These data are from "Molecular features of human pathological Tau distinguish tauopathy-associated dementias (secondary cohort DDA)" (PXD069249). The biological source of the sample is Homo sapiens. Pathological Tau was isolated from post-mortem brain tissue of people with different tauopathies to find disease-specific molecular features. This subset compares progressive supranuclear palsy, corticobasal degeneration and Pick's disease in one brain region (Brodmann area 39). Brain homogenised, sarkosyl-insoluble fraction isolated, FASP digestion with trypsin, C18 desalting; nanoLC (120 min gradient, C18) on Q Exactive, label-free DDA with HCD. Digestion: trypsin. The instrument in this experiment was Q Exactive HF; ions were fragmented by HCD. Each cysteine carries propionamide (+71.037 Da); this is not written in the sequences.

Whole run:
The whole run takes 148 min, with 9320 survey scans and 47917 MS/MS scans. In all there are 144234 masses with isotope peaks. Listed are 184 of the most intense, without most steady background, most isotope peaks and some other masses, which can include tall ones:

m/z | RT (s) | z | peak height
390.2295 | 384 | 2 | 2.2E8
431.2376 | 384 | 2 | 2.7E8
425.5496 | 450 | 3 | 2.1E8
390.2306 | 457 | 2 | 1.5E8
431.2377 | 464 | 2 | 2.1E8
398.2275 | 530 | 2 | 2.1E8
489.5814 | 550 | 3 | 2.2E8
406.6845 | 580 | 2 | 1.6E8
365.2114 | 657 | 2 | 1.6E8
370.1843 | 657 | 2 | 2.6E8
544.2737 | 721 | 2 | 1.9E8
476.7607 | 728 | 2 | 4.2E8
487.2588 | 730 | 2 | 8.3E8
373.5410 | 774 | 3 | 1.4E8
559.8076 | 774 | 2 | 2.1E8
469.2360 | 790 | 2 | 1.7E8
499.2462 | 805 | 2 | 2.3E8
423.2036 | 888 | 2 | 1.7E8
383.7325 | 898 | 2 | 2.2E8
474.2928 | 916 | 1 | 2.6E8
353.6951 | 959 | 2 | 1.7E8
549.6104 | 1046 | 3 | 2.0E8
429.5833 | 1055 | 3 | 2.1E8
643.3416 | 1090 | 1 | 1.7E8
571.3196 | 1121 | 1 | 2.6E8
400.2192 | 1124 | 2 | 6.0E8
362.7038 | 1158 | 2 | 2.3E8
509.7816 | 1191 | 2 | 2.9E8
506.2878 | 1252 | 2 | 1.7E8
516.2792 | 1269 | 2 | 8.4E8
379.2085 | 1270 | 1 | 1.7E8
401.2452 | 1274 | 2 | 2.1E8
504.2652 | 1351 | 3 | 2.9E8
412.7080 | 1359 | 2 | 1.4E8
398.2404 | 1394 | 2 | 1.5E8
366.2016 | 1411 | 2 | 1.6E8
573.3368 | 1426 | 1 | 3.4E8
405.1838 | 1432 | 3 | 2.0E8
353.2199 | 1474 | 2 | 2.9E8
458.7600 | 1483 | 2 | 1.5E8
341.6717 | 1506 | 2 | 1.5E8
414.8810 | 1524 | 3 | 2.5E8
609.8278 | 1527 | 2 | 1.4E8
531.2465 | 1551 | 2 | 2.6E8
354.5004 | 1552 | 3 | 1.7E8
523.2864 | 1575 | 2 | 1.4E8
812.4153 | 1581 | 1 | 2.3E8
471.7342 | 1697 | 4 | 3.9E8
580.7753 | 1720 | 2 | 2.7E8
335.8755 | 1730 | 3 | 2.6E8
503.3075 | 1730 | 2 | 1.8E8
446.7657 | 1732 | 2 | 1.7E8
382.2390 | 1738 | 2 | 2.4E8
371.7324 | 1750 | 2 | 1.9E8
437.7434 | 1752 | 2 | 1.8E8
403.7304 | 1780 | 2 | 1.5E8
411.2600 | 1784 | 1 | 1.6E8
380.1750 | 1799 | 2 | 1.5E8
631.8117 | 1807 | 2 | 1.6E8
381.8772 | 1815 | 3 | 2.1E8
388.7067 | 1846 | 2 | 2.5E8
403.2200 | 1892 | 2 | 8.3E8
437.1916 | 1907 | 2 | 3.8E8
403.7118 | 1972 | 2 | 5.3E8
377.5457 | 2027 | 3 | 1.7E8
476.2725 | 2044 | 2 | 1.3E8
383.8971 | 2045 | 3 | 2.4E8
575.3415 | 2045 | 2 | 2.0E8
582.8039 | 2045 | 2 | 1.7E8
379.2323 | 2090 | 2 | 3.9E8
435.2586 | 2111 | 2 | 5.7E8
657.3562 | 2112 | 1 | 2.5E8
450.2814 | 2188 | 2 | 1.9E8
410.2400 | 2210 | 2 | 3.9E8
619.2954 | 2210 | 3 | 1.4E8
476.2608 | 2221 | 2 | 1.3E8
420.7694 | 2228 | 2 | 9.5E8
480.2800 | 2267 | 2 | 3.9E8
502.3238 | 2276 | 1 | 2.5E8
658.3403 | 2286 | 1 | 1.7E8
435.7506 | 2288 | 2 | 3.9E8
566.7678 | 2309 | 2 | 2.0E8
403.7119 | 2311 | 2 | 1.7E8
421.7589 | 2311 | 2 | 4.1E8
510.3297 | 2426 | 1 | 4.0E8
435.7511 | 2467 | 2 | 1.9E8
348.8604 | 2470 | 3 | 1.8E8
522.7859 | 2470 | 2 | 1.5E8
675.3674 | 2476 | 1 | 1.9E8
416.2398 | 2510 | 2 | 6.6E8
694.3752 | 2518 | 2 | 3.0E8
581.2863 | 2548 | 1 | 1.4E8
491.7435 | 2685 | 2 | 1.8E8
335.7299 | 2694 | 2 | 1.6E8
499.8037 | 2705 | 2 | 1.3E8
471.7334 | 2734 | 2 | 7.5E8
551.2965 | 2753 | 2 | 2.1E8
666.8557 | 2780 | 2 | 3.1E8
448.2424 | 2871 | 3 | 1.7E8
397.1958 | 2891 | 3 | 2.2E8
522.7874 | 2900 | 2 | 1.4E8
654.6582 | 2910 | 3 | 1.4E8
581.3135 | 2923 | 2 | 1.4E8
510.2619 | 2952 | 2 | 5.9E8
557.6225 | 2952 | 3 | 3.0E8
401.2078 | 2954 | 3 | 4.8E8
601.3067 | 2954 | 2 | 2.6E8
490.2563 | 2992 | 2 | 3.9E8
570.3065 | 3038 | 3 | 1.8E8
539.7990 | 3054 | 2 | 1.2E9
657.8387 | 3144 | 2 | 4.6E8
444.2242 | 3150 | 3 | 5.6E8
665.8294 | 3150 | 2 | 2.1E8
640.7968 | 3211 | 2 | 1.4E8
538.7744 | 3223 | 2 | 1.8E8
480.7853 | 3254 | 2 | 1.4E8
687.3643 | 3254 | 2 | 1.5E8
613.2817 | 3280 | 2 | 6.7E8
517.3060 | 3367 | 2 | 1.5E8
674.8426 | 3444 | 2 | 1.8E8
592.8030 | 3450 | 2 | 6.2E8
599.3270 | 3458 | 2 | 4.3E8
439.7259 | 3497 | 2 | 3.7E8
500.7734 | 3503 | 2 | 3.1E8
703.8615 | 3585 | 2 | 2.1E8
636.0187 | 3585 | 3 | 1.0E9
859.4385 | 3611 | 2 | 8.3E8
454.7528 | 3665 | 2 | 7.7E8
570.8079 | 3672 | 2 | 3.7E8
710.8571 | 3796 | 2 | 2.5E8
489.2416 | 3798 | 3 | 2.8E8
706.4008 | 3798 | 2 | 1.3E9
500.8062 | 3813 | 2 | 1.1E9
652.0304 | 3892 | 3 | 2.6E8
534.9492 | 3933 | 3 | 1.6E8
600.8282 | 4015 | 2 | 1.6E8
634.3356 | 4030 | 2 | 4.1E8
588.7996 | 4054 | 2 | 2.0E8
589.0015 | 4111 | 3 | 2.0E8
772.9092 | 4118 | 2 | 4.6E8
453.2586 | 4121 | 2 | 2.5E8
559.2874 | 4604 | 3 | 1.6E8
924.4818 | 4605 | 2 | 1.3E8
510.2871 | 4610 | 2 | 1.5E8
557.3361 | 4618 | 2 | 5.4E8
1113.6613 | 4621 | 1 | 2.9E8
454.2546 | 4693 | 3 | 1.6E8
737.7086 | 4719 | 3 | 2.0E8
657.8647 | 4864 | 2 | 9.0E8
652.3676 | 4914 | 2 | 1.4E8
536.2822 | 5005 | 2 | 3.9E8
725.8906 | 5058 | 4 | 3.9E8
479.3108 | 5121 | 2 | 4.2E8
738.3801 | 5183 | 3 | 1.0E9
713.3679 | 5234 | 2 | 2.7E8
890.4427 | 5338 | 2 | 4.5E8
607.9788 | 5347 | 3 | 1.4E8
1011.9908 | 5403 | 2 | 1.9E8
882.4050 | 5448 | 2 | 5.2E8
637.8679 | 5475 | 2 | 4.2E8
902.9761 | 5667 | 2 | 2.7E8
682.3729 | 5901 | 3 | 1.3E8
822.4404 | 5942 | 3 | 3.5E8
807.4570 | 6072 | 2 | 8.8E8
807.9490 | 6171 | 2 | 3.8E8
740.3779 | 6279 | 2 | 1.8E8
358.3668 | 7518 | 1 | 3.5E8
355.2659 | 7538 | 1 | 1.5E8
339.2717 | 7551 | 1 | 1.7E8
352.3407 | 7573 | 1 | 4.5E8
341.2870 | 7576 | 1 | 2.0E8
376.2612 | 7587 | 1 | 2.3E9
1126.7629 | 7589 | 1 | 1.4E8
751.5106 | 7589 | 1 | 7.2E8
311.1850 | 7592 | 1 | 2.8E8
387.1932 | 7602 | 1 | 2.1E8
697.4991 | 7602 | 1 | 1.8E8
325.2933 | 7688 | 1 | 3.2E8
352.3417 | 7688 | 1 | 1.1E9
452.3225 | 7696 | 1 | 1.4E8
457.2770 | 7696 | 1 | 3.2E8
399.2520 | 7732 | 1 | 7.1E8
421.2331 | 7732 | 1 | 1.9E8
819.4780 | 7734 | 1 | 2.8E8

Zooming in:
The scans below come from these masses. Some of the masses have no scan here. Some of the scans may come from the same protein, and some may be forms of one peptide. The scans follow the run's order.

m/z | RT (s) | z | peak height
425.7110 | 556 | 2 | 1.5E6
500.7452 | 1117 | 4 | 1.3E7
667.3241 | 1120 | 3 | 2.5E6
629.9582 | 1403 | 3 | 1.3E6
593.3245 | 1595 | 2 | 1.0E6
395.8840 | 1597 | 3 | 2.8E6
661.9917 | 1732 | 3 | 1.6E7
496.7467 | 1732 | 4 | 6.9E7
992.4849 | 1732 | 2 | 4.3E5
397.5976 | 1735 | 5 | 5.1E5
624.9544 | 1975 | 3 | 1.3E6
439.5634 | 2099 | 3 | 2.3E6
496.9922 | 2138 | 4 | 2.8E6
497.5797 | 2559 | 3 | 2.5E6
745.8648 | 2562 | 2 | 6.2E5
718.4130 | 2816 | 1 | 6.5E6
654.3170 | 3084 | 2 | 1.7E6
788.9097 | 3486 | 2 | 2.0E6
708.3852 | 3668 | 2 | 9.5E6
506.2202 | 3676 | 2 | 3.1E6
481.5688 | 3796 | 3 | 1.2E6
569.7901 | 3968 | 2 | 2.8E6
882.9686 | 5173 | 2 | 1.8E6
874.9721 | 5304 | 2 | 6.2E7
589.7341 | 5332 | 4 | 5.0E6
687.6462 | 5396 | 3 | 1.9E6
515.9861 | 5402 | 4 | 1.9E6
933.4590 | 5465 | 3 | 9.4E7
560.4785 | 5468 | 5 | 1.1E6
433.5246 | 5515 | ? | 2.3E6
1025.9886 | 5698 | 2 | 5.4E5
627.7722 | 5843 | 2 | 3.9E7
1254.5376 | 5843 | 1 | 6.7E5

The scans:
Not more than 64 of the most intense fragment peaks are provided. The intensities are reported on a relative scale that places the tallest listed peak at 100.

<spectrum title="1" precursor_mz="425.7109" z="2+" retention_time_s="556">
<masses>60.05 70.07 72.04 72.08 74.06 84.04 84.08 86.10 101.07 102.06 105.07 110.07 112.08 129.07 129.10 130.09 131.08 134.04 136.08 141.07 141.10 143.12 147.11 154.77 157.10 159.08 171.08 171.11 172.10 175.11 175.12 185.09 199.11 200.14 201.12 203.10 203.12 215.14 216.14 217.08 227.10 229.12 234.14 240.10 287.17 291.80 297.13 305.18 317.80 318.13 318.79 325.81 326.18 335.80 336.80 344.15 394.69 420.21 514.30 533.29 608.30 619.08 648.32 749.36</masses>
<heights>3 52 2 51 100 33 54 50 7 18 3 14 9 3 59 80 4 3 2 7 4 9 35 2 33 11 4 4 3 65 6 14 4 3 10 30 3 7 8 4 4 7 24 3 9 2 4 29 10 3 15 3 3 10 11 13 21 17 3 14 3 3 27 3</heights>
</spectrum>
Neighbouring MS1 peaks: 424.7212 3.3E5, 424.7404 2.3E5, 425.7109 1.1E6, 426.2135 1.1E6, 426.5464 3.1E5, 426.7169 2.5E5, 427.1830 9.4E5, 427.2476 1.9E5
Assigned peaks: 74.06 (a1), 130.09 (y1-NH3), 175.11 (a2), 129.10 (y1-H2O), 84.08 (Imm-K-NH3), 86.10 (Imm-L/I), 147.11 (y1), 203.10 (b2), 305.18 (y3), 648.32 (y6), 234.14 (y2), 420.21 (y4), 533.29 (y5), 185.09 (b2-H2O), 344.15 (internal DLD), 159.08 (internal AS), 201.12 (internal DL-CO), 287.17 (y3-H2O), 216.14 (y2-H2O), 141.07 (internal AS-H2O), 229.12 (internal DL), 217.08 (internal TD), 131.08 (internal AS-CO), 749.36 (y7), 318.13 (b3), 60.05 (Imm-S)
Proposed peptide: TTDLDASK
Confidence: almost certain
Protein: Creatine kinase U-type, mitochondrial (CKMT1A, P12532) (or a close relative)

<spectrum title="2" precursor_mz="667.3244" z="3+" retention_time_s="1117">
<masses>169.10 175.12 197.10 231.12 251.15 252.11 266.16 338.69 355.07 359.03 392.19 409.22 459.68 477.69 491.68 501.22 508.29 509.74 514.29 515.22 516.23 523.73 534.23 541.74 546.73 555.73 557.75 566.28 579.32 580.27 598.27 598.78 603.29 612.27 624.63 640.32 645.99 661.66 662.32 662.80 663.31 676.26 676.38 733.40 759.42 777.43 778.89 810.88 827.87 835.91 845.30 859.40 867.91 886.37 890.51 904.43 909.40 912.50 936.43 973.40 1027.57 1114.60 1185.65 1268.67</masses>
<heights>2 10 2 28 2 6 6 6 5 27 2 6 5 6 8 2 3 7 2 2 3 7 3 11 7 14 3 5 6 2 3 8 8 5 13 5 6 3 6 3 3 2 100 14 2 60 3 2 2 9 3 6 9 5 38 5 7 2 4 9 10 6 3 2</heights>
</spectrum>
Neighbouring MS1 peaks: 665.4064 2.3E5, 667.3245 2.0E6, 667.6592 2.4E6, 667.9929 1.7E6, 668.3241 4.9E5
Assigned peaks: 676.38 (y6), 777.43 (y7), 890.51 (y8), 555.73 (b9++), 624.63 (y16+++), 175.12 (y1), 1027.57 (y9), 867.91 (y15++), 835.91 (y15-CH4SO++), 973.40 (b8), 909.40 (b8-CH4SO), 546.73 (b9-H2O++), 409.22 (y3), 338.69 (y6++), 645.99 (precursor-CH4SO+++), 859.40 (y15-NH3++), 1114.60 (y10), 579.32 (y5), 266.16 (b2), 252.11 (internal HN), 612.27 (b10++), 886.37 (b7), 904.43 (y16-CH4SO++), 936.43 (y16++), 662.80 (b11++), 508.29 (y4), 1185.65 (y11), 778.89 (y14-CH4SO++), 810.88 (y14++), 514.29 (y9++), 251.15 (internal HL), 169.10 (internal PA), 392.19 (y3-NH3), 759.42 (y7-H2O), 1268.67 (y12-CH4SO)
Proposed peptide: KHNNCM[Oxidation]ASHLTPAVYAR
Confidence: almost certain
Protein: Creatine kinase U-type, mitochondrial (CKMT1A, P12532)

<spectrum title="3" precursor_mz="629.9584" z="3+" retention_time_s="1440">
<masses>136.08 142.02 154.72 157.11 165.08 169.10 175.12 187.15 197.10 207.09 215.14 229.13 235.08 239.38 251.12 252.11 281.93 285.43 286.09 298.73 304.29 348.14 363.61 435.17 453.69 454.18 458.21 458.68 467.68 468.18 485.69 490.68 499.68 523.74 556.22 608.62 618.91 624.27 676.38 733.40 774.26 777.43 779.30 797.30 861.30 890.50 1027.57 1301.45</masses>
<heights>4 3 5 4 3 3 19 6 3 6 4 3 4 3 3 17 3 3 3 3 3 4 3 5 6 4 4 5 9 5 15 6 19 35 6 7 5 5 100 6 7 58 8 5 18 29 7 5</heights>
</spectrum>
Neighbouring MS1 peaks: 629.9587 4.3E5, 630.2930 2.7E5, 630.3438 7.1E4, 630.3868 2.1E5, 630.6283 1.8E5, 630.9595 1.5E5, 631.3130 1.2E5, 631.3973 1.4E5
Assigned peaks: 676.38 (y6), 777.43 (y7), 890.50 (y8), 175.12 (y1), 499.68 (b8++), 861.30 (b7), 252.11 (b2), 1027.57 (y9), 774.26 (b6), 556.22 (b9++), 490.68 (b8-H2O++), 187.15 (internal LT-CO), 136.08 (Imm-Y), 348.14 (b3-H2O), 157.11 (y1-H2O), 215.14 (internal LT), 235.08 (b2-NH3), 229.13 (y2-NH3), 169.10 (internal PA)
Proposed peptide: HNNCM[Dioxidation]ASHLTPAVYAR
Confidence: about even
Protein: Creatine kinase U-type, mitochondrial (CKMT1A, P12532), if the peptide is right

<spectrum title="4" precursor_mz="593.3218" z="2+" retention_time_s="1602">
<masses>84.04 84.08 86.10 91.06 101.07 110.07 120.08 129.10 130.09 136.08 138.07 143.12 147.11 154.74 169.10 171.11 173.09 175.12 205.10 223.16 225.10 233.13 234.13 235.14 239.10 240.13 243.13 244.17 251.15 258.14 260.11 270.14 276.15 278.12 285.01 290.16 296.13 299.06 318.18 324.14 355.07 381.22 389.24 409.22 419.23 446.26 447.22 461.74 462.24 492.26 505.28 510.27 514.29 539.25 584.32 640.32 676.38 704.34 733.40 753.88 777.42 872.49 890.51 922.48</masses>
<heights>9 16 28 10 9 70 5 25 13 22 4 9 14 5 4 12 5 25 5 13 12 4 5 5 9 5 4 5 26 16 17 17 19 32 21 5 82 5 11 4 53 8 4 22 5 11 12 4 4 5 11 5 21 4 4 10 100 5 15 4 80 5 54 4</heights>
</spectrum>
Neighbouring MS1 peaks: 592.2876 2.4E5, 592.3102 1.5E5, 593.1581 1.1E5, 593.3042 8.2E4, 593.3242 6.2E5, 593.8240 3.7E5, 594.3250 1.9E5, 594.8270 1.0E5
Against scan 2, the neutral mass is about 814.32 Da lighter. Shared peaks include that scan's y1, y6, y8 and y9++.
Assigned peaks: 676.38 (y6), 296.13 (b3), 777.42 (b8), 110.07 (Imm-H), 890.51 (y8), 278.12 (b3-H2O), 86.10 (Imm-L/I), 251.15 (internal HL), 175.12 (y1), 409.22 (b4), 136.08 (Imm-Y), 514.29 (y9++), 270.14 (internal TPA), 223.16 (internal HL-CO), 225.10 (internal SH), 171.11 (internal AV), 505.28 (y9-H2O++), 143.12 (internal AV-CO), 381.22 (a4), 492.26 (b5-H2O), 510.27 (b5), 872.49 (y8-H2O), 922.48 (b9-H2O), 462.24 (b9-H2O++ iso1), 584.32 (precursor-H2O++), 461.74 (b9-H2O++), 169.10 (internal PA)
Proposed peptide: ASHLTPAVYAR
Confidence: almost certain
Protein: Creatine kinase U-type, mitochondrial (CKMT1A, P12532)

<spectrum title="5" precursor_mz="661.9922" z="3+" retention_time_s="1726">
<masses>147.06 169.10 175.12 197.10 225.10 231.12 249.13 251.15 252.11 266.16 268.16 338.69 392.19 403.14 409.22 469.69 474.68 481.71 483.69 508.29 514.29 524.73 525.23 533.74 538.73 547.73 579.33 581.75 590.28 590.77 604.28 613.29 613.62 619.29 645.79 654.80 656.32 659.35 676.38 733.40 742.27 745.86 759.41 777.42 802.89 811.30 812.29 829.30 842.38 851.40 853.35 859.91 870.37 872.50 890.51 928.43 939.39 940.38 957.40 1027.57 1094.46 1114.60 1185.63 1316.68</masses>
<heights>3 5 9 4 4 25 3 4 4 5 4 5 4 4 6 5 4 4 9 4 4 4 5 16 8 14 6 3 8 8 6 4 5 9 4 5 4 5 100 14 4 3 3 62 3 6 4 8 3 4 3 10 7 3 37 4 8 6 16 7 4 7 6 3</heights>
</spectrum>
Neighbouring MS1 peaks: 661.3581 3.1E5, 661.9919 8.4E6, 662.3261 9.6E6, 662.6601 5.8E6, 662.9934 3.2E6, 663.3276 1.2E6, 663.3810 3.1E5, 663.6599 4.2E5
Relative to scan 2, this peptide measures about 16.00 Da lighter. Shared peaks include scan 2's y6, y6++, y7, y8, y9, y9++, y10 and y11. Shifted by that mass, divided by the ion's charge: scan 2's b7 to 870.37, b8 to 957.40, b9++ to 547.73, b10++ to 604.28, b11++ to 654.80.
Assigned peaks: 676.38 (y6), 777.42 (y7), 890.51 (y8), 957.40 (b8), 547.73 (b9++), 859.91 (y15++), 175.12 (y1), 619.29 (y16+++), 939.39 (b8-H2O), 538.73 (b9-H2O++), 1027.57 (y9), 870.37 (b7), 1114.60 (y10), 940.38 (b8-NH3), 1185.63 (y11), 604.28 (b10++), 409.22 (y3), 579.33 (y5), 169.10 (internal PA), 266.16 (b2), 654.80 (b11++), 659.35 (y6-NH3), 338.69 (y6++), 252.11 (internal HN), 251.15 (internal HL), 928.43 (y16++), 392.19 (y3-NH3), 645.79 (b11-H2O++), 403.14 (internal NNC), 514.29 (y9++), 851.40 (y15-NH3++), 268.16 (internal PAV), 225.10 (internal SH), 656.32 (precursor-NH3+++), 508.29 (y4), 197.10 (internal SH-CO), 1094.46 (b9), 872.50 (y8-H2O), 802.89 (y14++), 745.86 (y13++), 1316.68 (y12), 249.13 (b2-NH3), 759.41 (y7-H2O)
Proposed peptide: KHNNCMASHLTPAVYAR
Confidence: almost certain
Protein: Creatine kinase U-type, mitochondrial (CKMT1A, P12532)

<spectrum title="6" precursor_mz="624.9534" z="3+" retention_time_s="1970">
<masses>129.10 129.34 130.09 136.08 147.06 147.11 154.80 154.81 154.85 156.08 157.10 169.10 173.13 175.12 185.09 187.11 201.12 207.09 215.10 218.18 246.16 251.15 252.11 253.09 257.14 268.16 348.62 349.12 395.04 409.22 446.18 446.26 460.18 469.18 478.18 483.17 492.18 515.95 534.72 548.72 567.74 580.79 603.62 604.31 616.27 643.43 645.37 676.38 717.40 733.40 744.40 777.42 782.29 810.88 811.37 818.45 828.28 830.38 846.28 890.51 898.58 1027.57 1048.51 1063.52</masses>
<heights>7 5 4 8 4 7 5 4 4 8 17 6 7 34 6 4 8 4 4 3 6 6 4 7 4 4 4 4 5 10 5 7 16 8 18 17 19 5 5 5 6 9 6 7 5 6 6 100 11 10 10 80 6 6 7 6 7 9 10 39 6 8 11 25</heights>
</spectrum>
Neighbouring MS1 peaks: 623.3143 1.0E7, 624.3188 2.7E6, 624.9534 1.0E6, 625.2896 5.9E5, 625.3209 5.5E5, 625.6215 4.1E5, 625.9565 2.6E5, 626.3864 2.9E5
Relative to scan 2, the neutral mass is about 127.11 Da lighter. Shared peaks include that scan's y1, y3, y6, y7, y8, y9 and y14++. Shifted by that mass, divided by the ion's charge: that scan's b8 to 846.28 (b7 here), b9++ to 492.18 (b8++ here), b10++ to 548.72 (b9++ here).
Assigned peaks: 676.38 (y6), 777.42 (y7), 890.51 (y8), 175.12 (y1), 492.18 (b8++), 483.17 (b8-H2O++), 409.22 (y3), 846.28 (b7), 1027.57 (y9), 136.08 (Imm-Y), 253.09 (b2), 828.28 (b7-H2O), 810.88 (y14++), 782.29 (b7-CH4SO), 603.62 (precursor-CH4SO+++), 246.16 (y2), 169.10 (internal PA), 251.15 (internal HL), 548.72 (b9++), 349.12 (b3-H2O), 268.16 (internal PAV)
Proposed peptide: HN[Deamidated]NCM[Oxidation]ASHLTPAVYAR
Confidence: highly likely
Protein: Creatine kinase U-type, mitochondrial (CKMT1A, P12532)

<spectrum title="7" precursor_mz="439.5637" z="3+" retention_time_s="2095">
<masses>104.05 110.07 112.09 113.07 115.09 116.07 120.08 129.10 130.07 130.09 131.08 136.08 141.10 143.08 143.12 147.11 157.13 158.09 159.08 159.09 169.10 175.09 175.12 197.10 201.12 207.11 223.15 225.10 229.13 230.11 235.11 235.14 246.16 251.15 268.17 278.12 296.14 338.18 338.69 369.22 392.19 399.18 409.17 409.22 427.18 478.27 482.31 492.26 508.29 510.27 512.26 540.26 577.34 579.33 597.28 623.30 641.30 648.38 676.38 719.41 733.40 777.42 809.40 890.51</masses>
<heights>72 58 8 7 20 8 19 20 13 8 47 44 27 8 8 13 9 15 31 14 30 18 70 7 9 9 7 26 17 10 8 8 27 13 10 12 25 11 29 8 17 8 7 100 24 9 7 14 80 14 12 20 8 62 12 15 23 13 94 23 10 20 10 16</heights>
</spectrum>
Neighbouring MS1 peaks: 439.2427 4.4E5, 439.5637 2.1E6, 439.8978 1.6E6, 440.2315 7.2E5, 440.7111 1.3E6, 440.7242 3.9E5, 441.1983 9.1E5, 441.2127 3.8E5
Against scan 4, this peptide measures about 131.04 Da heavier. Recurring here: scan 4's y1, y6 and y8. Shifted by that mass: scan 4's b3 to 427.18 (b4 here), b4 to 540.26 (b5 here), b5 to 641.30 (b6 here).
Assigned peaks: 409.22 (y3), 676.38 (y6), 508.29 (y4), 104.05 (Imm-M), 175.12 (y1), 579.33 (y5), 110.07 (Imm-H), 131.08 (internal AS-CO), 136.08 (Imm-Y), 159.08 (internal AS), 169.10 (internal PA), 338.69 (y6++), 141.10 (internal PA-CO), 246.16 (y2), 225.10 (internal SH), 296.14 (internal ASH), 427.18 (b4), 641.30 (b6), 777.42 (y7), 540.26 (b5), 175.09 (a2), 392.19 (y3-NH3), 229.13 (y2-NH3), 890.51 (y8), 623.30 (b6-H2O), 158.09 (y1-NH3), 251.15 (internal HL), 512.26 (a5), 278.12 (internal ASH-H2O), 338.18 (internal SHL), 809.40 (b8), 268.17 (internal PAV), 207.11 (internal YA-CO), 399.18 (a4), 235.11 (internal YA), 112.09 (Imm-R-NH3), 223.15 (internal HL-CO), 197.10 (internal SH-CO), 409.17 (b4-H2O)
Proposed peptide: MASHLTPAVYAR
Confidence: almost certain
Protein: Creatine kinase U-type, mitochondrial (CKMT1A, P12532)

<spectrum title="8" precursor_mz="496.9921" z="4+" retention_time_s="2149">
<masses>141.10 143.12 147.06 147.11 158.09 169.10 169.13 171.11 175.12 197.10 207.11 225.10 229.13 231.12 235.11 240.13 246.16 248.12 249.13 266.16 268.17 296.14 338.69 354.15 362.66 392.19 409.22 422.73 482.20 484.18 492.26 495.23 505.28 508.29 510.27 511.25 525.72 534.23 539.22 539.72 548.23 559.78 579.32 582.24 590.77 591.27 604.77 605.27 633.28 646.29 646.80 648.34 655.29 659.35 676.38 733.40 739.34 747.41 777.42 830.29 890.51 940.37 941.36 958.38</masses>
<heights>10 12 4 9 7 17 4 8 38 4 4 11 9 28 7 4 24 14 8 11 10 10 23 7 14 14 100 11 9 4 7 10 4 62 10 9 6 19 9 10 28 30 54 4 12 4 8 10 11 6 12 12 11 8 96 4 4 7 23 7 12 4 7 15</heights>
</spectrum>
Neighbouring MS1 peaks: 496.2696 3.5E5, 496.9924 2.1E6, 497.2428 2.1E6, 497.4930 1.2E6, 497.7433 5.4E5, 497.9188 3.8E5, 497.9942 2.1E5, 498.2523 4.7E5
Against scan 5, this peptide measures about 0.98 Da heavier. Shared peaks include scan 5's y1, y3, y4, y5, y6, y6++, y7 and y8. Shifted by that mass, divided by the ion's charge: scan 5's b8 to 958.38, b9++ to 548.23, b10++ to 604.77, b11++ to 655.29.
Assigned peaks: 409.22 (y3), 676.38 (y6), 508.29 (y4), 579.32 (y5), 175.12 (y1), 548.23 (b9++), 246.16 (y2), 777.42 (y7), 338.69 (y6++), 169.10 (internal PA), 958.38 (b8), 248.12 (b4++), 392.19 (y3-NH3), 890.51 (y8), 143.12 (internal AV-CO), 266.16 (b2), 225.10 (internal SH), 655.29 (b11++), 539.72 (b9-NH3++), 296.14 (internal ASH), 141.10 (internal PA-CO), 605.27 (b10++ iso1), 495.23 (b4), 268.17 (internal PAV), 229.13 (y2-NH3), 539.22 (b9-H2O++), 659.35 (y6-NH3), 249.13 (b2-NH3), 604.77 (b10++), 171.11 (internal AV), 158.09 (y1-NH3), 941.36 (b8-NH3), 235.11 (internal YA), 646.29 (b11-H2O++), 197.10 (internal SH-CO), 207.11 (internal YA-CO), 739.34 (b13++), 940.37 (b8-H2O), 505.28 (y9-H2O++)
Proposed peptide: KHNN[Deamidated]CMASHLTPAVYAR
Confidence: more likely than not
Competing matches: KHN[Deamidated]NCMASHLTPAVYAR (less likely)
These differ only in where the modification sits.
Protein: Creatine kinase U-type, mitochondrial (CKMT1A, P12532)

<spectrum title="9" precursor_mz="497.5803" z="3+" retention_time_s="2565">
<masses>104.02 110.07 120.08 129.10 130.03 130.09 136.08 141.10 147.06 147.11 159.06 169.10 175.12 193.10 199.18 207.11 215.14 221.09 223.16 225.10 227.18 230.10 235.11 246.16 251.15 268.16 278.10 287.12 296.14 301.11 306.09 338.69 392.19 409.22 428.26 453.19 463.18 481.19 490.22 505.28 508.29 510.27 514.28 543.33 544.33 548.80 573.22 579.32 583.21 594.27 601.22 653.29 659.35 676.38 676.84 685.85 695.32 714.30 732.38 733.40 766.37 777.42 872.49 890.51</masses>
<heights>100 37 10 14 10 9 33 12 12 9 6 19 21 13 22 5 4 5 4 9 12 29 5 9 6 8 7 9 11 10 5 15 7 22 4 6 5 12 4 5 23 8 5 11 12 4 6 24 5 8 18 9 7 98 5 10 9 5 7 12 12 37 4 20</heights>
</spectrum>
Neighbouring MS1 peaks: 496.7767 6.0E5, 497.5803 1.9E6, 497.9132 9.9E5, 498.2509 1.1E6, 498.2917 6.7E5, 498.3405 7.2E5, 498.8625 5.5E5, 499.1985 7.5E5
Against scan 7, this peptide measures about 174.05 Da heavier. Recurring here: scan 7's y2, y3, y4, y5, y6, y6++, y7 and y8. Shifted by that mass: scan 7's b4 to 601.22 (b5 here), b5 to 714.30 (b6 here).
Assigned peaks: 676.38 (y6), 777.42 (y7), 110.07 (Imm-H), 136.08 (Imm-Y), 579.32 (y5), 508.29 (y4), 409.22 (y3), 175.12 (y1), 890.51 (y8), 169.10 (internal PA), 601.22 (b5), 338.69 (y6++), 141.10 (internal PA-CO), 147.06 (a1), 296.14 (internal ASH), 301.11 (b5++), 246.16 (y2), 225.10 (internal SH), 268.16 (internal PAV), 278.10 (a2), 392.19 (y3-NH3), 659.35 (y6-NH3), 573.22 (a5), 251.15 (internal HL), 514.28 (y9++), 306.09 (b2), 583.21 (b5-H2O), 714.30 (b6), 207.11 (internal YA-CO), 235.11 (internal YA), 505.28 (y9-H2O++), 223.16 (internal HL-CO), 548.80 (y10-H2O++), 872.49 (y8-H2O), 215.14 (internal LT)
Proposed peptide: CMASHLTPAVYAR
Confidence: almost certain
Protein: Creatine kinase U-type, mitochondrial (CKMT1A, P12532)

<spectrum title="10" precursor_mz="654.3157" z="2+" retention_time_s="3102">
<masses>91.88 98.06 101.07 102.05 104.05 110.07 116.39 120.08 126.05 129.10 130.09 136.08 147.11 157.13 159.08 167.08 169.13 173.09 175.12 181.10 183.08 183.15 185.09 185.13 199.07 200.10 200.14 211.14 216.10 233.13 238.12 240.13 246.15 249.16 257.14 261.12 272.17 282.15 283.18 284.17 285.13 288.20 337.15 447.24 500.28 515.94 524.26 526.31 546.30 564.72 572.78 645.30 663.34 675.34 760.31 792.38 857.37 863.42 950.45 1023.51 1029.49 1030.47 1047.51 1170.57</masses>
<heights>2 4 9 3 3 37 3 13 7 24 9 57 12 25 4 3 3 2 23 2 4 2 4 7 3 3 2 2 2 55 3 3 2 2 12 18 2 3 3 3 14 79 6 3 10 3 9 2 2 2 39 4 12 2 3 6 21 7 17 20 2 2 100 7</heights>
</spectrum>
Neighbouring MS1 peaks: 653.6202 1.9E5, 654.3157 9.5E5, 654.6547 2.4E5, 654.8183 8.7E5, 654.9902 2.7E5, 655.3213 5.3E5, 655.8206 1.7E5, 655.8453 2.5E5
Assigned peaks: 1047.51 (y9), 288.20 (y2), 136.08 (Imm-Y), 233.13 (a2), 572.78 (y10++), 175.12 (y1), 261.12 (b2), 950.45 (y8), 663.34 (y5), 500.28 (y4), 524.26 (y9++), 863.42 (y7), 792.38 (y6), 159.08 (internal SA), 185.09 (internal PS), 167.08 (internal PS-H2O), 102.05 (Imm-E), 282.15 (internal PPS), 1029.49 (y9-H2O)
Proposed peptide: YPPSAEYPDLR
Confidence: almost certain
Protein: Creatine kinase U-type, mitochondrial (CKMT1A, P12532)

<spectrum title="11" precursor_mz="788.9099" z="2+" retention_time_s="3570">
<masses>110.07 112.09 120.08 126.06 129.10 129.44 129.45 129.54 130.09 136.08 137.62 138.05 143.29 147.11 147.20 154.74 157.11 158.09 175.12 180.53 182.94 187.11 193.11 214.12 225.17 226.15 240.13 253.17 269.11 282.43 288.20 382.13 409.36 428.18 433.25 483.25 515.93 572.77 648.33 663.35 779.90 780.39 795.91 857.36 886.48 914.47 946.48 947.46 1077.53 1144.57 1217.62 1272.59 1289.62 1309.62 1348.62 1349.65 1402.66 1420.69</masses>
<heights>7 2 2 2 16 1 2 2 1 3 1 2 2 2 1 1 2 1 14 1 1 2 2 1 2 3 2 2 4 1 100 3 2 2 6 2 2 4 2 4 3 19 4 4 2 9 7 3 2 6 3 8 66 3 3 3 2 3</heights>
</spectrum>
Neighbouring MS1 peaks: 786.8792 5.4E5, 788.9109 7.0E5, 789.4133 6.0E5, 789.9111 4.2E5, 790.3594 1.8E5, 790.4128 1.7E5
Compared with scan 10, this peptide measures about 269.19 Da heavier. Shared peaks include that scan's y1, y2, y5 and y10++.
Assigned peaks: 288.20 (y2), 1289.62 (b11), 780.39 (precursor-NH3++), 175.12 (y1), 914.47 (b8), 1272.59 (b11-NH3), 1144.57 (y10), 433.25 (b3), 572.77 (y10++), 663.35 (y5), 136.08 (Imm-Y), 779.90 (precursor-H2O++), 1420.69 (y12), 886.48 (a8), 1077.53 (b9), 483.25 (y4-NH3), 253.17 (b2-NH3), 157.11 (y1-H2O), 112.09 (Imm-R-NH3), 158.09 (y1-NH3)
Proposed peptide: RLYPPSAEYPDLR
Confidence: almost certain
Protein: Creatine kinase U-type, mitochondrial (CKMT1A, P12532)

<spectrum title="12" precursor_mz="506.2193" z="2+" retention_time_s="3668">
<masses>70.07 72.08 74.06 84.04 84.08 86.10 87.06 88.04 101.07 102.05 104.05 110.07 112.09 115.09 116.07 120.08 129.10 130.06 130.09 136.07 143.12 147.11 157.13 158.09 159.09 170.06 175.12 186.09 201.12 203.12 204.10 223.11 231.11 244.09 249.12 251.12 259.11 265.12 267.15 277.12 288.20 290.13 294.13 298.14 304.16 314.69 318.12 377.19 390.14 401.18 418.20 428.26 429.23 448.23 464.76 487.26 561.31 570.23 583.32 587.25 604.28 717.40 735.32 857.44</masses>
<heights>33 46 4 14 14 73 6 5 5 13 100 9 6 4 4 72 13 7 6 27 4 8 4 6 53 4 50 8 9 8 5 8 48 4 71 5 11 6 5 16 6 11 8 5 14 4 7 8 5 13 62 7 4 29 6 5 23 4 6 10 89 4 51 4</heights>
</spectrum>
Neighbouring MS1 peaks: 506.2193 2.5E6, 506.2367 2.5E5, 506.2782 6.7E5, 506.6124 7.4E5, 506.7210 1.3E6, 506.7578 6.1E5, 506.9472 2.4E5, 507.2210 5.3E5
Assigned peaks: 104.05 (Imm-M), 604.28 (y4), 120.08 (Imm-F), 249.12 (a2), 418.20 (y3), 159.09 (Imm-W), 735.32 (y5), 175.12 (y1), 277.12 (b2), 304.16 (y2), 84.04 (Imm-E-H2O), 102.05 (a1), 401.18 (y3-NH3), 290.13 (internal MW-CO), 259.11 (b2-H2O), 587.25 (y4-NH3), 294.13 (y4-NH3++), 318.12 (internal MW), 87.06 (Imm-N), 158.09 (y1-NH3), 112.09 (Imm-R-NH3), 390.14 (b3-H2O), 244.09 (internal NE)
Proposed peptide: EFMWNER
Confidence: almost certain
Protein: Creatine kinase U-type, mitochondrial (CKMT1A, P12532) (or a close relative)

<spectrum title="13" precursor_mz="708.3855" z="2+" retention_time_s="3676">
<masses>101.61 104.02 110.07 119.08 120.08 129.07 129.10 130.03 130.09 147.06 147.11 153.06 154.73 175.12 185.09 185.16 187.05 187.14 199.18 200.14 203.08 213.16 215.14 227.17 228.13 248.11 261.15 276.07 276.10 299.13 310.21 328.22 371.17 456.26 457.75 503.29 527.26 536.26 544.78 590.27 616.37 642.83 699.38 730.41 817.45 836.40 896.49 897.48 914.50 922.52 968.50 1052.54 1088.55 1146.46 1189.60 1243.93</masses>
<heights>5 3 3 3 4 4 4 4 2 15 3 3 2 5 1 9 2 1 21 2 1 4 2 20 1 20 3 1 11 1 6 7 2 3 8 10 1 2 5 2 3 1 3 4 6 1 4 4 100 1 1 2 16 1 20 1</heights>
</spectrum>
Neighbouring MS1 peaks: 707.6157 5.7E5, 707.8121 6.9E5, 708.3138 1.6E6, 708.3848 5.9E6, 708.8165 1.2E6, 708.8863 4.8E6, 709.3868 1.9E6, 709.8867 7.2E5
Assigned peaks: 914.50 (y9), 199.18 (a2), 1189.60 (y11), 248.11 (internal TC-CO), 227.17 (b2), 1088.55 (y10), 276.10 (internal TC), 503.29 (y5), 457.75 (y9++), 328.22 (b3), 817.45 (y8), 310.21 (b3-H2O), 544.78 (y10++), 175.12 (y1), 730.41 (y7), 897.48 (y9-NH3), 896.49 (y9-H2O), 616.37 (y6), 699.38 (precursor-H2O++), 215.14 (internal LT), 200.14 (internal NL-CO), 536.26 (y10-NH3++), 642.83 (y12-H2O++), 187.14 (internal LT-CO), 185.09 (internal PS), 299.13 (internal PSN), 228.13 (internal NL)
Proposed peptide: ILTCPSNLGTGLR
Confidence: almost certain
Protein: Creatine kinase U-type, mitochondrial (CKMT1A, P12532) (or a close relative)

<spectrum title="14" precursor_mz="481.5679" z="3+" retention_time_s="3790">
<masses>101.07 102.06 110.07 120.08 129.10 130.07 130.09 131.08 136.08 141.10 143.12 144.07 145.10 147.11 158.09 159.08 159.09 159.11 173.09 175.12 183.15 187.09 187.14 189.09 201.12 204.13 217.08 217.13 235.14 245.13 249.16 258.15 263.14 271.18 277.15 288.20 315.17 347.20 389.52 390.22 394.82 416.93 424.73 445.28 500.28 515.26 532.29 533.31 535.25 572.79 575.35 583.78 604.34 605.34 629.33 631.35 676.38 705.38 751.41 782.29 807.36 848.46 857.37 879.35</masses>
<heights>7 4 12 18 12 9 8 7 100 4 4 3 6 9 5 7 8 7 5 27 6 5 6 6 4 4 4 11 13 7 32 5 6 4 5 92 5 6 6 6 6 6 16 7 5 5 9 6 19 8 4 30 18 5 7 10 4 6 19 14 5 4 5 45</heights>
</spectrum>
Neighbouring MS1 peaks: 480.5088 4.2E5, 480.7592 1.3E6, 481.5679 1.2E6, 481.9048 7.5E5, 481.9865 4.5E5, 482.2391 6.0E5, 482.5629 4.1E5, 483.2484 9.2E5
Compared with scan 10, the neutral mass is about 135.07 Da heavier. Shared peaks include scan 10's y1, y2 and y4.
Assigned peaks: 136.08 (Imm-Y), 288.20 (y2), 249.16 (a2), 583.78 (y10++), 175.12 (y1), 535.25 (y9++), 159.08 (internal SA), 131.08 (internal SA-CO), 629.33 (b6), 389.52 (y10+++), 500.28 (y4), 277.15 (b2), 158.09 (y1-NH3), 271.18 (y2-NH3)
Proposed peptide: LYPPSAEYPDLR plus a sodium ion in place of a proton (+21.982 Da), site not determined
Confidence: highly likely
Protein: Creatine kinase U-type, mitochondrial (CKMT1A, P12532)

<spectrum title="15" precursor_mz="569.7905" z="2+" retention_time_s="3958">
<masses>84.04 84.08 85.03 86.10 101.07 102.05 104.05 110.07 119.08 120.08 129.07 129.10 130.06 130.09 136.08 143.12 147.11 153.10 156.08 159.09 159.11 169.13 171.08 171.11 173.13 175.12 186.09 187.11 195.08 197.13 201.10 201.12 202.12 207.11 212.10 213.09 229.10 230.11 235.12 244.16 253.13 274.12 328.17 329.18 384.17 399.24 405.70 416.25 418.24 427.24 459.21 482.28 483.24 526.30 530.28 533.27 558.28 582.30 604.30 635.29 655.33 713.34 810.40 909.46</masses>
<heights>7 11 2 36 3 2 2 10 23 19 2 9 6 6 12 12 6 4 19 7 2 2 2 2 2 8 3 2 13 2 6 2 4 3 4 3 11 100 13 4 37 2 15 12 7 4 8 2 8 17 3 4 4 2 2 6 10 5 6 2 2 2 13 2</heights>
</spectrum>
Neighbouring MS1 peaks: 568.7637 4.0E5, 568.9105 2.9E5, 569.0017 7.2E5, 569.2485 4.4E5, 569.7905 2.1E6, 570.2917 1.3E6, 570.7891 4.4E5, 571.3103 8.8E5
Assigned peaks: 230.11 (b2), 253.13 (y2), 156.08 (y1), 427.24 (internal VPMV), 328.17 (internal VPM), 235.12 (y2-H2O), 810.40 (y7), 329.18 (b3), 229.10 (internal PM), 110.07 (Imm-H), 558.28 (internal PMVVM), 405.70 (y7++), 84.04 (Imm-Q-NH3), 384.17 (y3), 201.10 (internal PM-CO), 582.30 (y5), 212.10 (b2-H2O), 483.24 (y4), 202.12 (a2), 101.07 (Imm-Q), 213.09 (b2-NH3), 104.05 (Imm-M), 713.34 (y6), 169.13 (internal VP-CO), 197.13 (internal VP), 655.33 (internal PMVVMP), 909.46 (y8)
Proposed peptide: TQVPMVVMPH
Confidence: almost certain
Protein: Acylamino-acid-releasing enzyme (APEH, P13798)

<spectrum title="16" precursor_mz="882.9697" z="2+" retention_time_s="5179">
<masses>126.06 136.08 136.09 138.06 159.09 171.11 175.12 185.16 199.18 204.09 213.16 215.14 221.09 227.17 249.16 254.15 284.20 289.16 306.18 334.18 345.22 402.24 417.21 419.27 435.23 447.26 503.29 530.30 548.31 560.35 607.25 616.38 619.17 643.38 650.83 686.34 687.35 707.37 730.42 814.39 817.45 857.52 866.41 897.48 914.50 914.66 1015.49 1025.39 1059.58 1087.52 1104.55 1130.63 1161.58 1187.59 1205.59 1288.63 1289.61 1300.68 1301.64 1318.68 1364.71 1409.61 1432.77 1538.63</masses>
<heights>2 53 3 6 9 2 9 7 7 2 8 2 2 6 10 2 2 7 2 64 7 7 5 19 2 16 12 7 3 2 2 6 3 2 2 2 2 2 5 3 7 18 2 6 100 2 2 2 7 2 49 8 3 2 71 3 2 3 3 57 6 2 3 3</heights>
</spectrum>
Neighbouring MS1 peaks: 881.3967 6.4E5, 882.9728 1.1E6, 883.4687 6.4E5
Relative to scan 13, this peptide measures about 349.17 Da heavier. The peaks in common include scan 13's y1, y5, y6, y7 and y8.
Assigned peaks: 1205.59 (y11), 334.18 (b3), 1318.68 (y12), 136.08 (Imm-Y), 1104.55 (y10), 419.27 (a4), 447.26 (b4), 503.29 (y5), 175.12 (y1), 199.18 (internal IL-CO), 817.45 (y8), 227.17 (internal IL), 616.38 (y6), 730.42 (y7), 1301.64 (b12-H2O), 560.35 (b5), 1087.52 (y10-NH3), 707.37 (y13-H2O++), 215.14 (internal LT), 171.11 (b2), 643.38 (b6-H2O), 306.18 (a3), 1187.59 (y11-H2O), 221.09 (internal GY), 650.83 (y12-H2O++)
Proposed peptide: LGYILTCP[Oxidation]SNLGTGLR
Confidence: more likely than not
Protein: Creatine kinase U-type, mitochondrial (CKMT1A, P12532) (or a close relative), if the peptide is right

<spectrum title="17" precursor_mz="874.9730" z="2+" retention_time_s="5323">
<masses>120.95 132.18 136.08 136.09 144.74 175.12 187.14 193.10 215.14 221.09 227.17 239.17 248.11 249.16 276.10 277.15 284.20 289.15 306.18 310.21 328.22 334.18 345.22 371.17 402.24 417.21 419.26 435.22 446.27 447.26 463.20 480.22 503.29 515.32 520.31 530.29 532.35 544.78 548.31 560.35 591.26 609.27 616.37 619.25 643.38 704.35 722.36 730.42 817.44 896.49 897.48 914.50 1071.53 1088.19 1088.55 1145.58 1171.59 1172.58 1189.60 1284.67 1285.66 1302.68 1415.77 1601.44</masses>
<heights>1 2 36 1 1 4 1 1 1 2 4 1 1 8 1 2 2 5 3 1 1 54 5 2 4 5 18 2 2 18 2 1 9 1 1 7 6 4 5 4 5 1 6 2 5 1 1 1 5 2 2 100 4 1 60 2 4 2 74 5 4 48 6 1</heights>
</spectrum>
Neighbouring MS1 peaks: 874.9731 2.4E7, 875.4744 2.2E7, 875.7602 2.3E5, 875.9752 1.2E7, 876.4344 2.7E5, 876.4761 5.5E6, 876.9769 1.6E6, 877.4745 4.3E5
Relative to scan 13, the neutral mass is about 333.17 Da heavier. The peaks in common include that scan's y1, y5, y6, y7, y9, y10, y10++ and y11. Shifted by that mass: that scan's b2 to 560.35 (b5 here).
Assigned peaks: 914.50 (y9), 1189.60 (y11), 1088.55 (y10), 334.18 (b3), 1302.68 (y12), 136.08 (Imm-Y), 419.26 (a4), 447.26 (b4), 503.29 (y5), 249.16 (internal YI-CO), 532.35 (a5), 616.37 (y6), 1415.77 (y13), 643.38 (b6-H2O), 345.22 (y3), 1284.67 (y12-H2O), 1071.53 (y10-NH3), 1285.66 (b12-H2O), 560.35 (b5), 544.78 (y10++), 1171.59 (y11-H2O), 175.12 (y1), 227.17 (internal IL), 306.18 (a3), 896.49 (y9-H2O), 277.15 (internal YI), 221.09 (internal GY), 897.48 (y9-NH3), 446.27 (y4), 1172.58 (y11-NH3), 730.42 (y7), 215.14 (internal LT), 276.10 (internal TC), 248.11 (internal TC-CO), 193.10 (internal GY-CO), 310.21 (internal ILT-H2O), 328.22 (internal ILT), 187.14 (internal LT-CO)
Proposed peptide: LGYILTCPSNLGTGLR
Confidence: almost certain
Protein: Creatine kinase U-type, mitochondrial (CKMT1A, P12532) (or a close relative)

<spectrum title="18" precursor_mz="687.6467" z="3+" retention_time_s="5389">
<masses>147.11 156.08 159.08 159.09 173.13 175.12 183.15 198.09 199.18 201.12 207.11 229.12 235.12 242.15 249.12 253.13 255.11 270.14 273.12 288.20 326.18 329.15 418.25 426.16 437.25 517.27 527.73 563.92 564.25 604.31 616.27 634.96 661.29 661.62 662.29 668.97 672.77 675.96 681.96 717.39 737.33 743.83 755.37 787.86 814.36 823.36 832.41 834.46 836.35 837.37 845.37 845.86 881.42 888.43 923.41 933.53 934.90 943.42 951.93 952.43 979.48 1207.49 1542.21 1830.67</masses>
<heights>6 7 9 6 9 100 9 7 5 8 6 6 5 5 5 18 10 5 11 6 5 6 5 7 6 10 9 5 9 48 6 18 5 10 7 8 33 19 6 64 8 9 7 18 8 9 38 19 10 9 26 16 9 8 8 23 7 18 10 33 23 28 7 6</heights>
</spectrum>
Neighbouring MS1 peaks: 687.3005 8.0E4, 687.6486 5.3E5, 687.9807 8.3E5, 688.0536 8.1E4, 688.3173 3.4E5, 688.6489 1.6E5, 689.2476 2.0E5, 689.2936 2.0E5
Assigned peaks: nothing assigned
Proposed peptide: unknown

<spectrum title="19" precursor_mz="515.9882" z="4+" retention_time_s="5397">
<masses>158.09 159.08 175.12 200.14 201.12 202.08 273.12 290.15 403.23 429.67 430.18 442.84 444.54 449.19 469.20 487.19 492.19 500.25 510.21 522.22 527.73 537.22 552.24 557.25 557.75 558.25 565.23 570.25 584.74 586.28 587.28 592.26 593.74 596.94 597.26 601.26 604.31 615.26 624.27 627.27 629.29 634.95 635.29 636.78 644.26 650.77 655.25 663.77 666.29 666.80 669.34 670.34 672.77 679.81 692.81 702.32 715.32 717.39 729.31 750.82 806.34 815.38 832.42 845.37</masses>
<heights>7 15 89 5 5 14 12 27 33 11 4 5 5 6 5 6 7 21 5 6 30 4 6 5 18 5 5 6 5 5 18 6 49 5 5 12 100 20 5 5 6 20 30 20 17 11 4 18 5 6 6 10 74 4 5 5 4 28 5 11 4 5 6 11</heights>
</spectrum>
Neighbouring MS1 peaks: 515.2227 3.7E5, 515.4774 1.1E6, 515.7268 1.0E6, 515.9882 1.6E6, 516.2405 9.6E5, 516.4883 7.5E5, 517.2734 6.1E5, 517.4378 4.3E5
Assigned peaks: 604.31 (y5), 175.12 (y1), 403.23 (y3), 717.39 (y6), 290.15 (y2), 500.25 (y4-NH3), 159.08 (b2), 202.08 (internal SN), 273.12 (b4), 845.37 (y16++), 158.09 (y1-NH3), 570.25 (b7-H2O), 469.20 (b6-H2O), 201.12 (internal IS)
Proposed peptide: GTGGVDTAATGGVFDISNLDR plus a potassium ion in place of a proton (+37.956 Da), site not determined
Confidence: highly likely
Protein: Creatine kinase U-type, mitochondrial (CKMT1A, P12532)

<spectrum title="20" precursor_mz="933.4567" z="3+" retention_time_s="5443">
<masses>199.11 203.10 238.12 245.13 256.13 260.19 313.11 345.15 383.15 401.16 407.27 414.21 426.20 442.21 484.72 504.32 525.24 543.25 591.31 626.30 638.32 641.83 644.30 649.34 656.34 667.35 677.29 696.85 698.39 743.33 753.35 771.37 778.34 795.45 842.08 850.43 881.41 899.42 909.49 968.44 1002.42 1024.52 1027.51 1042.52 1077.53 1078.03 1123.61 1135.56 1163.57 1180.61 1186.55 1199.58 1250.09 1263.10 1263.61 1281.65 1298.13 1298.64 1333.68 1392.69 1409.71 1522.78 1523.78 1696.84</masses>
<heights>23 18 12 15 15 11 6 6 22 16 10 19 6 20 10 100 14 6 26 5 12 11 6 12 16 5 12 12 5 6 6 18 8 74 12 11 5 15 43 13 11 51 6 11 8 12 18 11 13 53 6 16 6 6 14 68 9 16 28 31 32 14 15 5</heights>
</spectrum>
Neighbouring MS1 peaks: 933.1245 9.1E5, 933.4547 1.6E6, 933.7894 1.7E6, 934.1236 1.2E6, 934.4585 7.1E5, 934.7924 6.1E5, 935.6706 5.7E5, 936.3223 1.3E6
Assigned peaks: 504.32 (y4), 795.45 (y7), 1281.65 (y12), 1180.61 (y11), 1024.52 (y9), 909.49 (y8), 1409.71 (y13), 1392.69 (y13-NH3), 199.11 (internal TP), 442.21 (internal PTGW), 203.10 (b2), 1123.61 (y10), 1199.58 (y21++), 1298.64 (y23++), 656.34 (internal PTGWTL), 245.13 (internal PF), 1523.78 (y14 iso1), 256.13 (internal PTG), 1522.78 (y14), 1163.57 (y11-NH3), 1078.03 (y19++), 696.85 (y13-NH3++), 238.12 (internal PTG-H2O), 260.19 (y2), 407.27 (y3), 345.15 (internal TGW), 1250.09 (y22++), 644.30 (b6), 426.20 (internal VDNP), 543.25 (internal PTGWT), 1027.51 (y18++), 1696.84 (y15), 698.39 (y6), 626.30 (b6-H2O)
Proposed peptide: TTPTGWTLDQ[Deamidated]CIQTGVDNPGHPFIK
Confidence: more likely than not
Competing matches: TTPTGWTLDQCIQTGVDNPGHPFIK at M+1 (less likely)
The 1 Da shift has two readings: isotope or deamidation.
Protein: Creatine kinase U-type, mitochondrial (CKMT1A, P12532)

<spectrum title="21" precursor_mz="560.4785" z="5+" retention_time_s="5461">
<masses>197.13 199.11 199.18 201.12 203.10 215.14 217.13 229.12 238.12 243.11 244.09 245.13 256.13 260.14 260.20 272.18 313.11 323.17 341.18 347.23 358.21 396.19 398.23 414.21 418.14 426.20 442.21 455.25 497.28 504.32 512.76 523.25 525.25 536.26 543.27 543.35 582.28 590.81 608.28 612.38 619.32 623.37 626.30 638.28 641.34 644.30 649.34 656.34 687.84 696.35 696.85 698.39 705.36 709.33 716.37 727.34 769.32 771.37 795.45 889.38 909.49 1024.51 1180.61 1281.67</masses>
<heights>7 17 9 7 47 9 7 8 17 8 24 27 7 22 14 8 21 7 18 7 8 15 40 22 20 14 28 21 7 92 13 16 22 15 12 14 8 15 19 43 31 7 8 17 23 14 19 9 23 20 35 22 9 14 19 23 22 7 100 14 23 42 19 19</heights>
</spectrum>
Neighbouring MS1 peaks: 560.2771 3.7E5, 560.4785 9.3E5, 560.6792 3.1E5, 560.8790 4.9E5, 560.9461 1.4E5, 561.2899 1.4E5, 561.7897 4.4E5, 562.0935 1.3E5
Assigned peaks: 795.45 (y7), 504.32 (y4), 203.10 (b2), 1024.51 (y9), 398.23 (y7++), 696.85 (y13-NH3++), 442.21 (internal PTGW), 245.13 (internal PF), 244.09 (internal DQ), 641.34 (y12++), 727.34 (b7-H2O), 909.49 (y8), 698.39 (y6), 455.25 (y8++), 696.35 (y13-H2O++), 418.14 (internal DQC), 649.34 (internal PGHPFI), 1180.61 (y11), 199.11 (internal TP), 238.12 (internal PTG-H2O), 536.26 (internal PGHPF), 590.81 (y11++), 426.20 (internal VDNP), 260.20 (y2), 644.30 (b6), 512.76 (y9++), 215.14 (internal TL), 705.36 (y13++), 656.34 (internal PTGWTL), 229.12 (internal LD), 358.21 (internal PFI), 626.30 (b6-H2O), 197.13 (internal TL-H2O), 201.12 (internal LD-CO), 256.13 (internal PTG), 217.13 (internal PF-CO)
Proposed peptide: TTPTGWTLDQCIQTGVDNPGHPFIK at M+1
Confidence: highly likely
Protein: Creatine kinase U-type, mitochondrial (CKMT1A, P12532)

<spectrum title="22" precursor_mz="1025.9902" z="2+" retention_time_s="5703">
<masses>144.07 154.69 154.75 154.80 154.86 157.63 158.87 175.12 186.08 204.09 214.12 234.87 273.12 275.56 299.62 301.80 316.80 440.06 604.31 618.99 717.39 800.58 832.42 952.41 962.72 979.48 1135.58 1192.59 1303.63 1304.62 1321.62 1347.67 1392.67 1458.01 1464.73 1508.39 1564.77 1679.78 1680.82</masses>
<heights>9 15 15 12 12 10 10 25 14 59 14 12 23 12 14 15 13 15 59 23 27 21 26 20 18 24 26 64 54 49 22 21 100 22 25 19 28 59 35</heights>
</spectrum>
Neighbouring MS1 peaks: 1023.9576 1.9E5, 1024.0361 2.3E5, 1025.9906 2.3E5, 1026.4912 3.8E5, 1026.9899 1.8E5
Compared with scan 19, this peptide measures about 9.96 Da lighter. Recurring here: that scan's b4, y1, y5 and y6.
Assigned peaks: 1392.67 (y13), 1192.59 (y11), 1679.78 (y16), 604.31 (y5), 1303.63 (y12-H2O), 1304.62 (y12-NH3), 1564.77 (y15), 717.39 (y6), 1135.58 (y10), 832.42 (y7), 175.12 (y1), 979.48 (y8), 273.12 (b4), 1321.62 (y12), 214.12 (internal GGV)
Proposed peptide: GTGGVDTAAT[Formyl]GGVFDISNLDR
Confidence: highly likely
Protein: Creatine kinase U-type, mitochondrial (CKMT1A, P12532)

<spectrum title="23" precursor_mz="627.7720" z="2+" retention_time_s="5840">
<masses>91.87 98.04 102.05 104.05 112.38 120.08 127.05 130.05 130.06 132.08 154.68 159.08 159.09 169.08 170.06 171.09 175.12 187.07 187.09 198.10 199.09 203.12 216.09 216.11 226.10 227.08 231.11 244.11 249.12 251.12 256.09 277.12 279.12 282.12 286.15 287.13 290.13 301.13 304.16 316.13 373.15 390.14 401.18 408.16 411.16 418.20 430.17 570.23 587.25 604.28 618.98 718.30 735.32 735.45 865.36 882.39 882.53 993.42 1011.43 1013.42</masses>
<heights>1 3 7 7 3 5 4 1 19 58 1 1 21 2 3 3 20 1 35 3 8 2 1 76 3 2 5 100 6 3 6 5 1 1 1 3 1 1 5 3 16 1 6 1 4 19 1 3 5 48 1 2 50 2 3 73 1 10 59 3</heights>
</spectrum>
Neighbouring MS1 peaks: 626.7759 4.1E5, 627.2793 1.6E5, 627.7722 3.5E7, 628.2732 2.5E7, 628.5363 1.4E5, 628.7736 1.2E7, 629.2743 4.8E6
Against scan 12, this peptide measures about 243.11 Da heavier. Recurring here: scan 12's y1, y2, y3, y4 and y5.
Assigned peaks: 244.11 (b2), 216.11 (a2), 882.39 (y6), 1011.43 (y7), 735.32 (y5), 604.28 (y4), 159.09 (Imm-W), 175.12 (y1), 418.20 (y3), 373.15 (b3), 993.42 (y7-H2O), 102.05 (Imm-E), 104.05 (Imm-M), 401.18 (y3-NH3), 249.12 (internal EF-CO), 587.25 (y4-NH3), 304.16 (y2), 277.12 (internal EF), 120.08 (Imm-F), 316.13 (internal WE), 226.10 (b2-H2O), 251.12 (internal FM-CO), 287.13 (y2-NH3), 865.36 (y6-NH3), 718.30 (y5-NH3), 279.12 (internal FM), 408.16 (internal EFM), 301.13 (internal WN), 430.17 (internal WNE), 390.14 (internal EFM-H2O), 286.15 (y2-H2O)
Proposed peptide: GWEFMWNER
Confidence: almost certain
Protein: Creatine kinase U-type, mitochondrial (CKMT1A, P12532) (or a close relative)

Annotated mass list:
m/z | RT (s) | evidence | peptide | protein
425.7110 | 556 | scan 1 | TTDLDASK | CKMT1A (or a close relative)
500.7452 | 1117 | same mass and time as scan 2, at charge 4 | KHNNCM[Oxidation]ASHLTPAVYAR | CKMT1A
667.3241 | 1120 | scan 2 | KHNNCM[Oxidation]ASHLTPAVYAR | CKMT1A
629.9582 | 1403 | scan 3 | HNNCM[Dioxidation]ASHLTPAVYAR (only a guess) | CKMT1A, if the peptide is right
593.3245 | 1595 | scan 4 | ASHLTPAVYAR | CKMT1A
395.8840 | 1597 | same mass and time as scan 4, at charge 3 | ASHLTPAVYAR | CKMT1A
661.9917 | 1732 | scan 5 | KHNNCMASHLTPAVYAR | CKMT1A
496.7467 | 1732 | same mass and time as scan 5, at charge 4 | KHNNCMASHLTPAVYAR | CKMT1A
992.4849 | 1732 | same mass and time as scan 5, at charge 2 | KHNNCMASHLTPAVYAR | CKMT1A
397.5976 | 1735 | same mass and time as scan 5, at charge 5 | KHNNCMASHLTPAVYAR | CKMT1A
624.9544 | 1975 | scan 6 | HN[Deamidated]NCM[Oxidation]ASHLTPAVYAR | CKMT1A
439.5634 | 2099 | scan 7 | MASHLTPAVYAR | CKMT1A
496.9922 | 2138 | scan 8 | KHNN[Deamidated]CMASHLTPAVYAR (site uncertain) | CKMT1A
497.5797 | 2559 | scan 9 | CMASHLTPAVYAR | CKMT1A
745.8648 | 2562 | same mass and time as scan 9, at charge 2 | CMASHLTPAVYAR | CKMT1A
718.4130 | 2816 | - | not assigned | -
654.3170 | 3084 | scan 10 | YPPSAEYPDLR | CKMT1A
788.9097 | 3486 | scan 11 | RLYPPSAEYPDLR | CKMT1A
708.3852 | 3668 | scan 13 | ILTCPSNLGTGLR | CKMT1A (or a close relative)
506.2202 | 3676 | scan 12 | EFMWNER | CKMT1A (or a close relative)
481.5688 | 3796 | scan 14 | LYPPSAEYPDLR, carrying a sodium ion in place of a proton (+21.982 Da) at an undetermined site | CKMT1A
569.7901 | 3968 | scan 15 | TQVPMVVMPH | APEH
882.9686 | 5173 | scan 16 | LGYILTCP[Oxidation]SNLGTGLR (uncertain) | CKMT1A (or a close relative), if the peptide is right
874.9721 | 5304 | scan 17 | LGYILTCPSNLGTGLR | CKMT1A (or a close relative)
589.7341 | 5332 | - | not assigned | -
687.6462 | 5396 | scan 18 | not assigned | -
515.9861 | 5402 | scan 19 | GTGGVDTAATGGVFDISNLDR plus a potassium ion in place of a proton (+37.956 Da), site not determined | CKMT1A
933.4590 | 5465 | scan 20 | TTPTGWTLDQ[Deamidated]CIQTGVDNPGHPFIK (uncertain) | CKMT1A
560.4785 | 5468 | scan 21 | TTPTGWTLDQCIQTGVDNPGHPFIK at M+1 | CKMT1A
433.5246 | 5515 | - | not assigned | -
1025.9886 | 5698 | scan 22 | GTGGVDTAAT[Formyl]GGVFDISNLDR | CKMT1A
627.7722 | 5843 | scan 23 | GWEFMWNER | CKMT1A (or a close relative)
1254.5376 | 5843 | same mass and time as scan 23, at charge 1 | GWEFMWNER | CKMT1A (or a close relative)

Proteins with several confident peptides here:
- Scans 1, 2, 4, 5, 6, 7, 8, 9, 10, 11, 12, 13, 14, 17, 19, 20, 21, 22 and 23: 15 peptides of Creatine kinase U-type, mitochondrial (CKMT1A, P12532). These scans cover residues 45-74, 79-103, 141-148, 301-325 and 354-374 of its 417 residues. 5 of the peptides could also come from a close relative. Scans 3 and 16 may belong here too.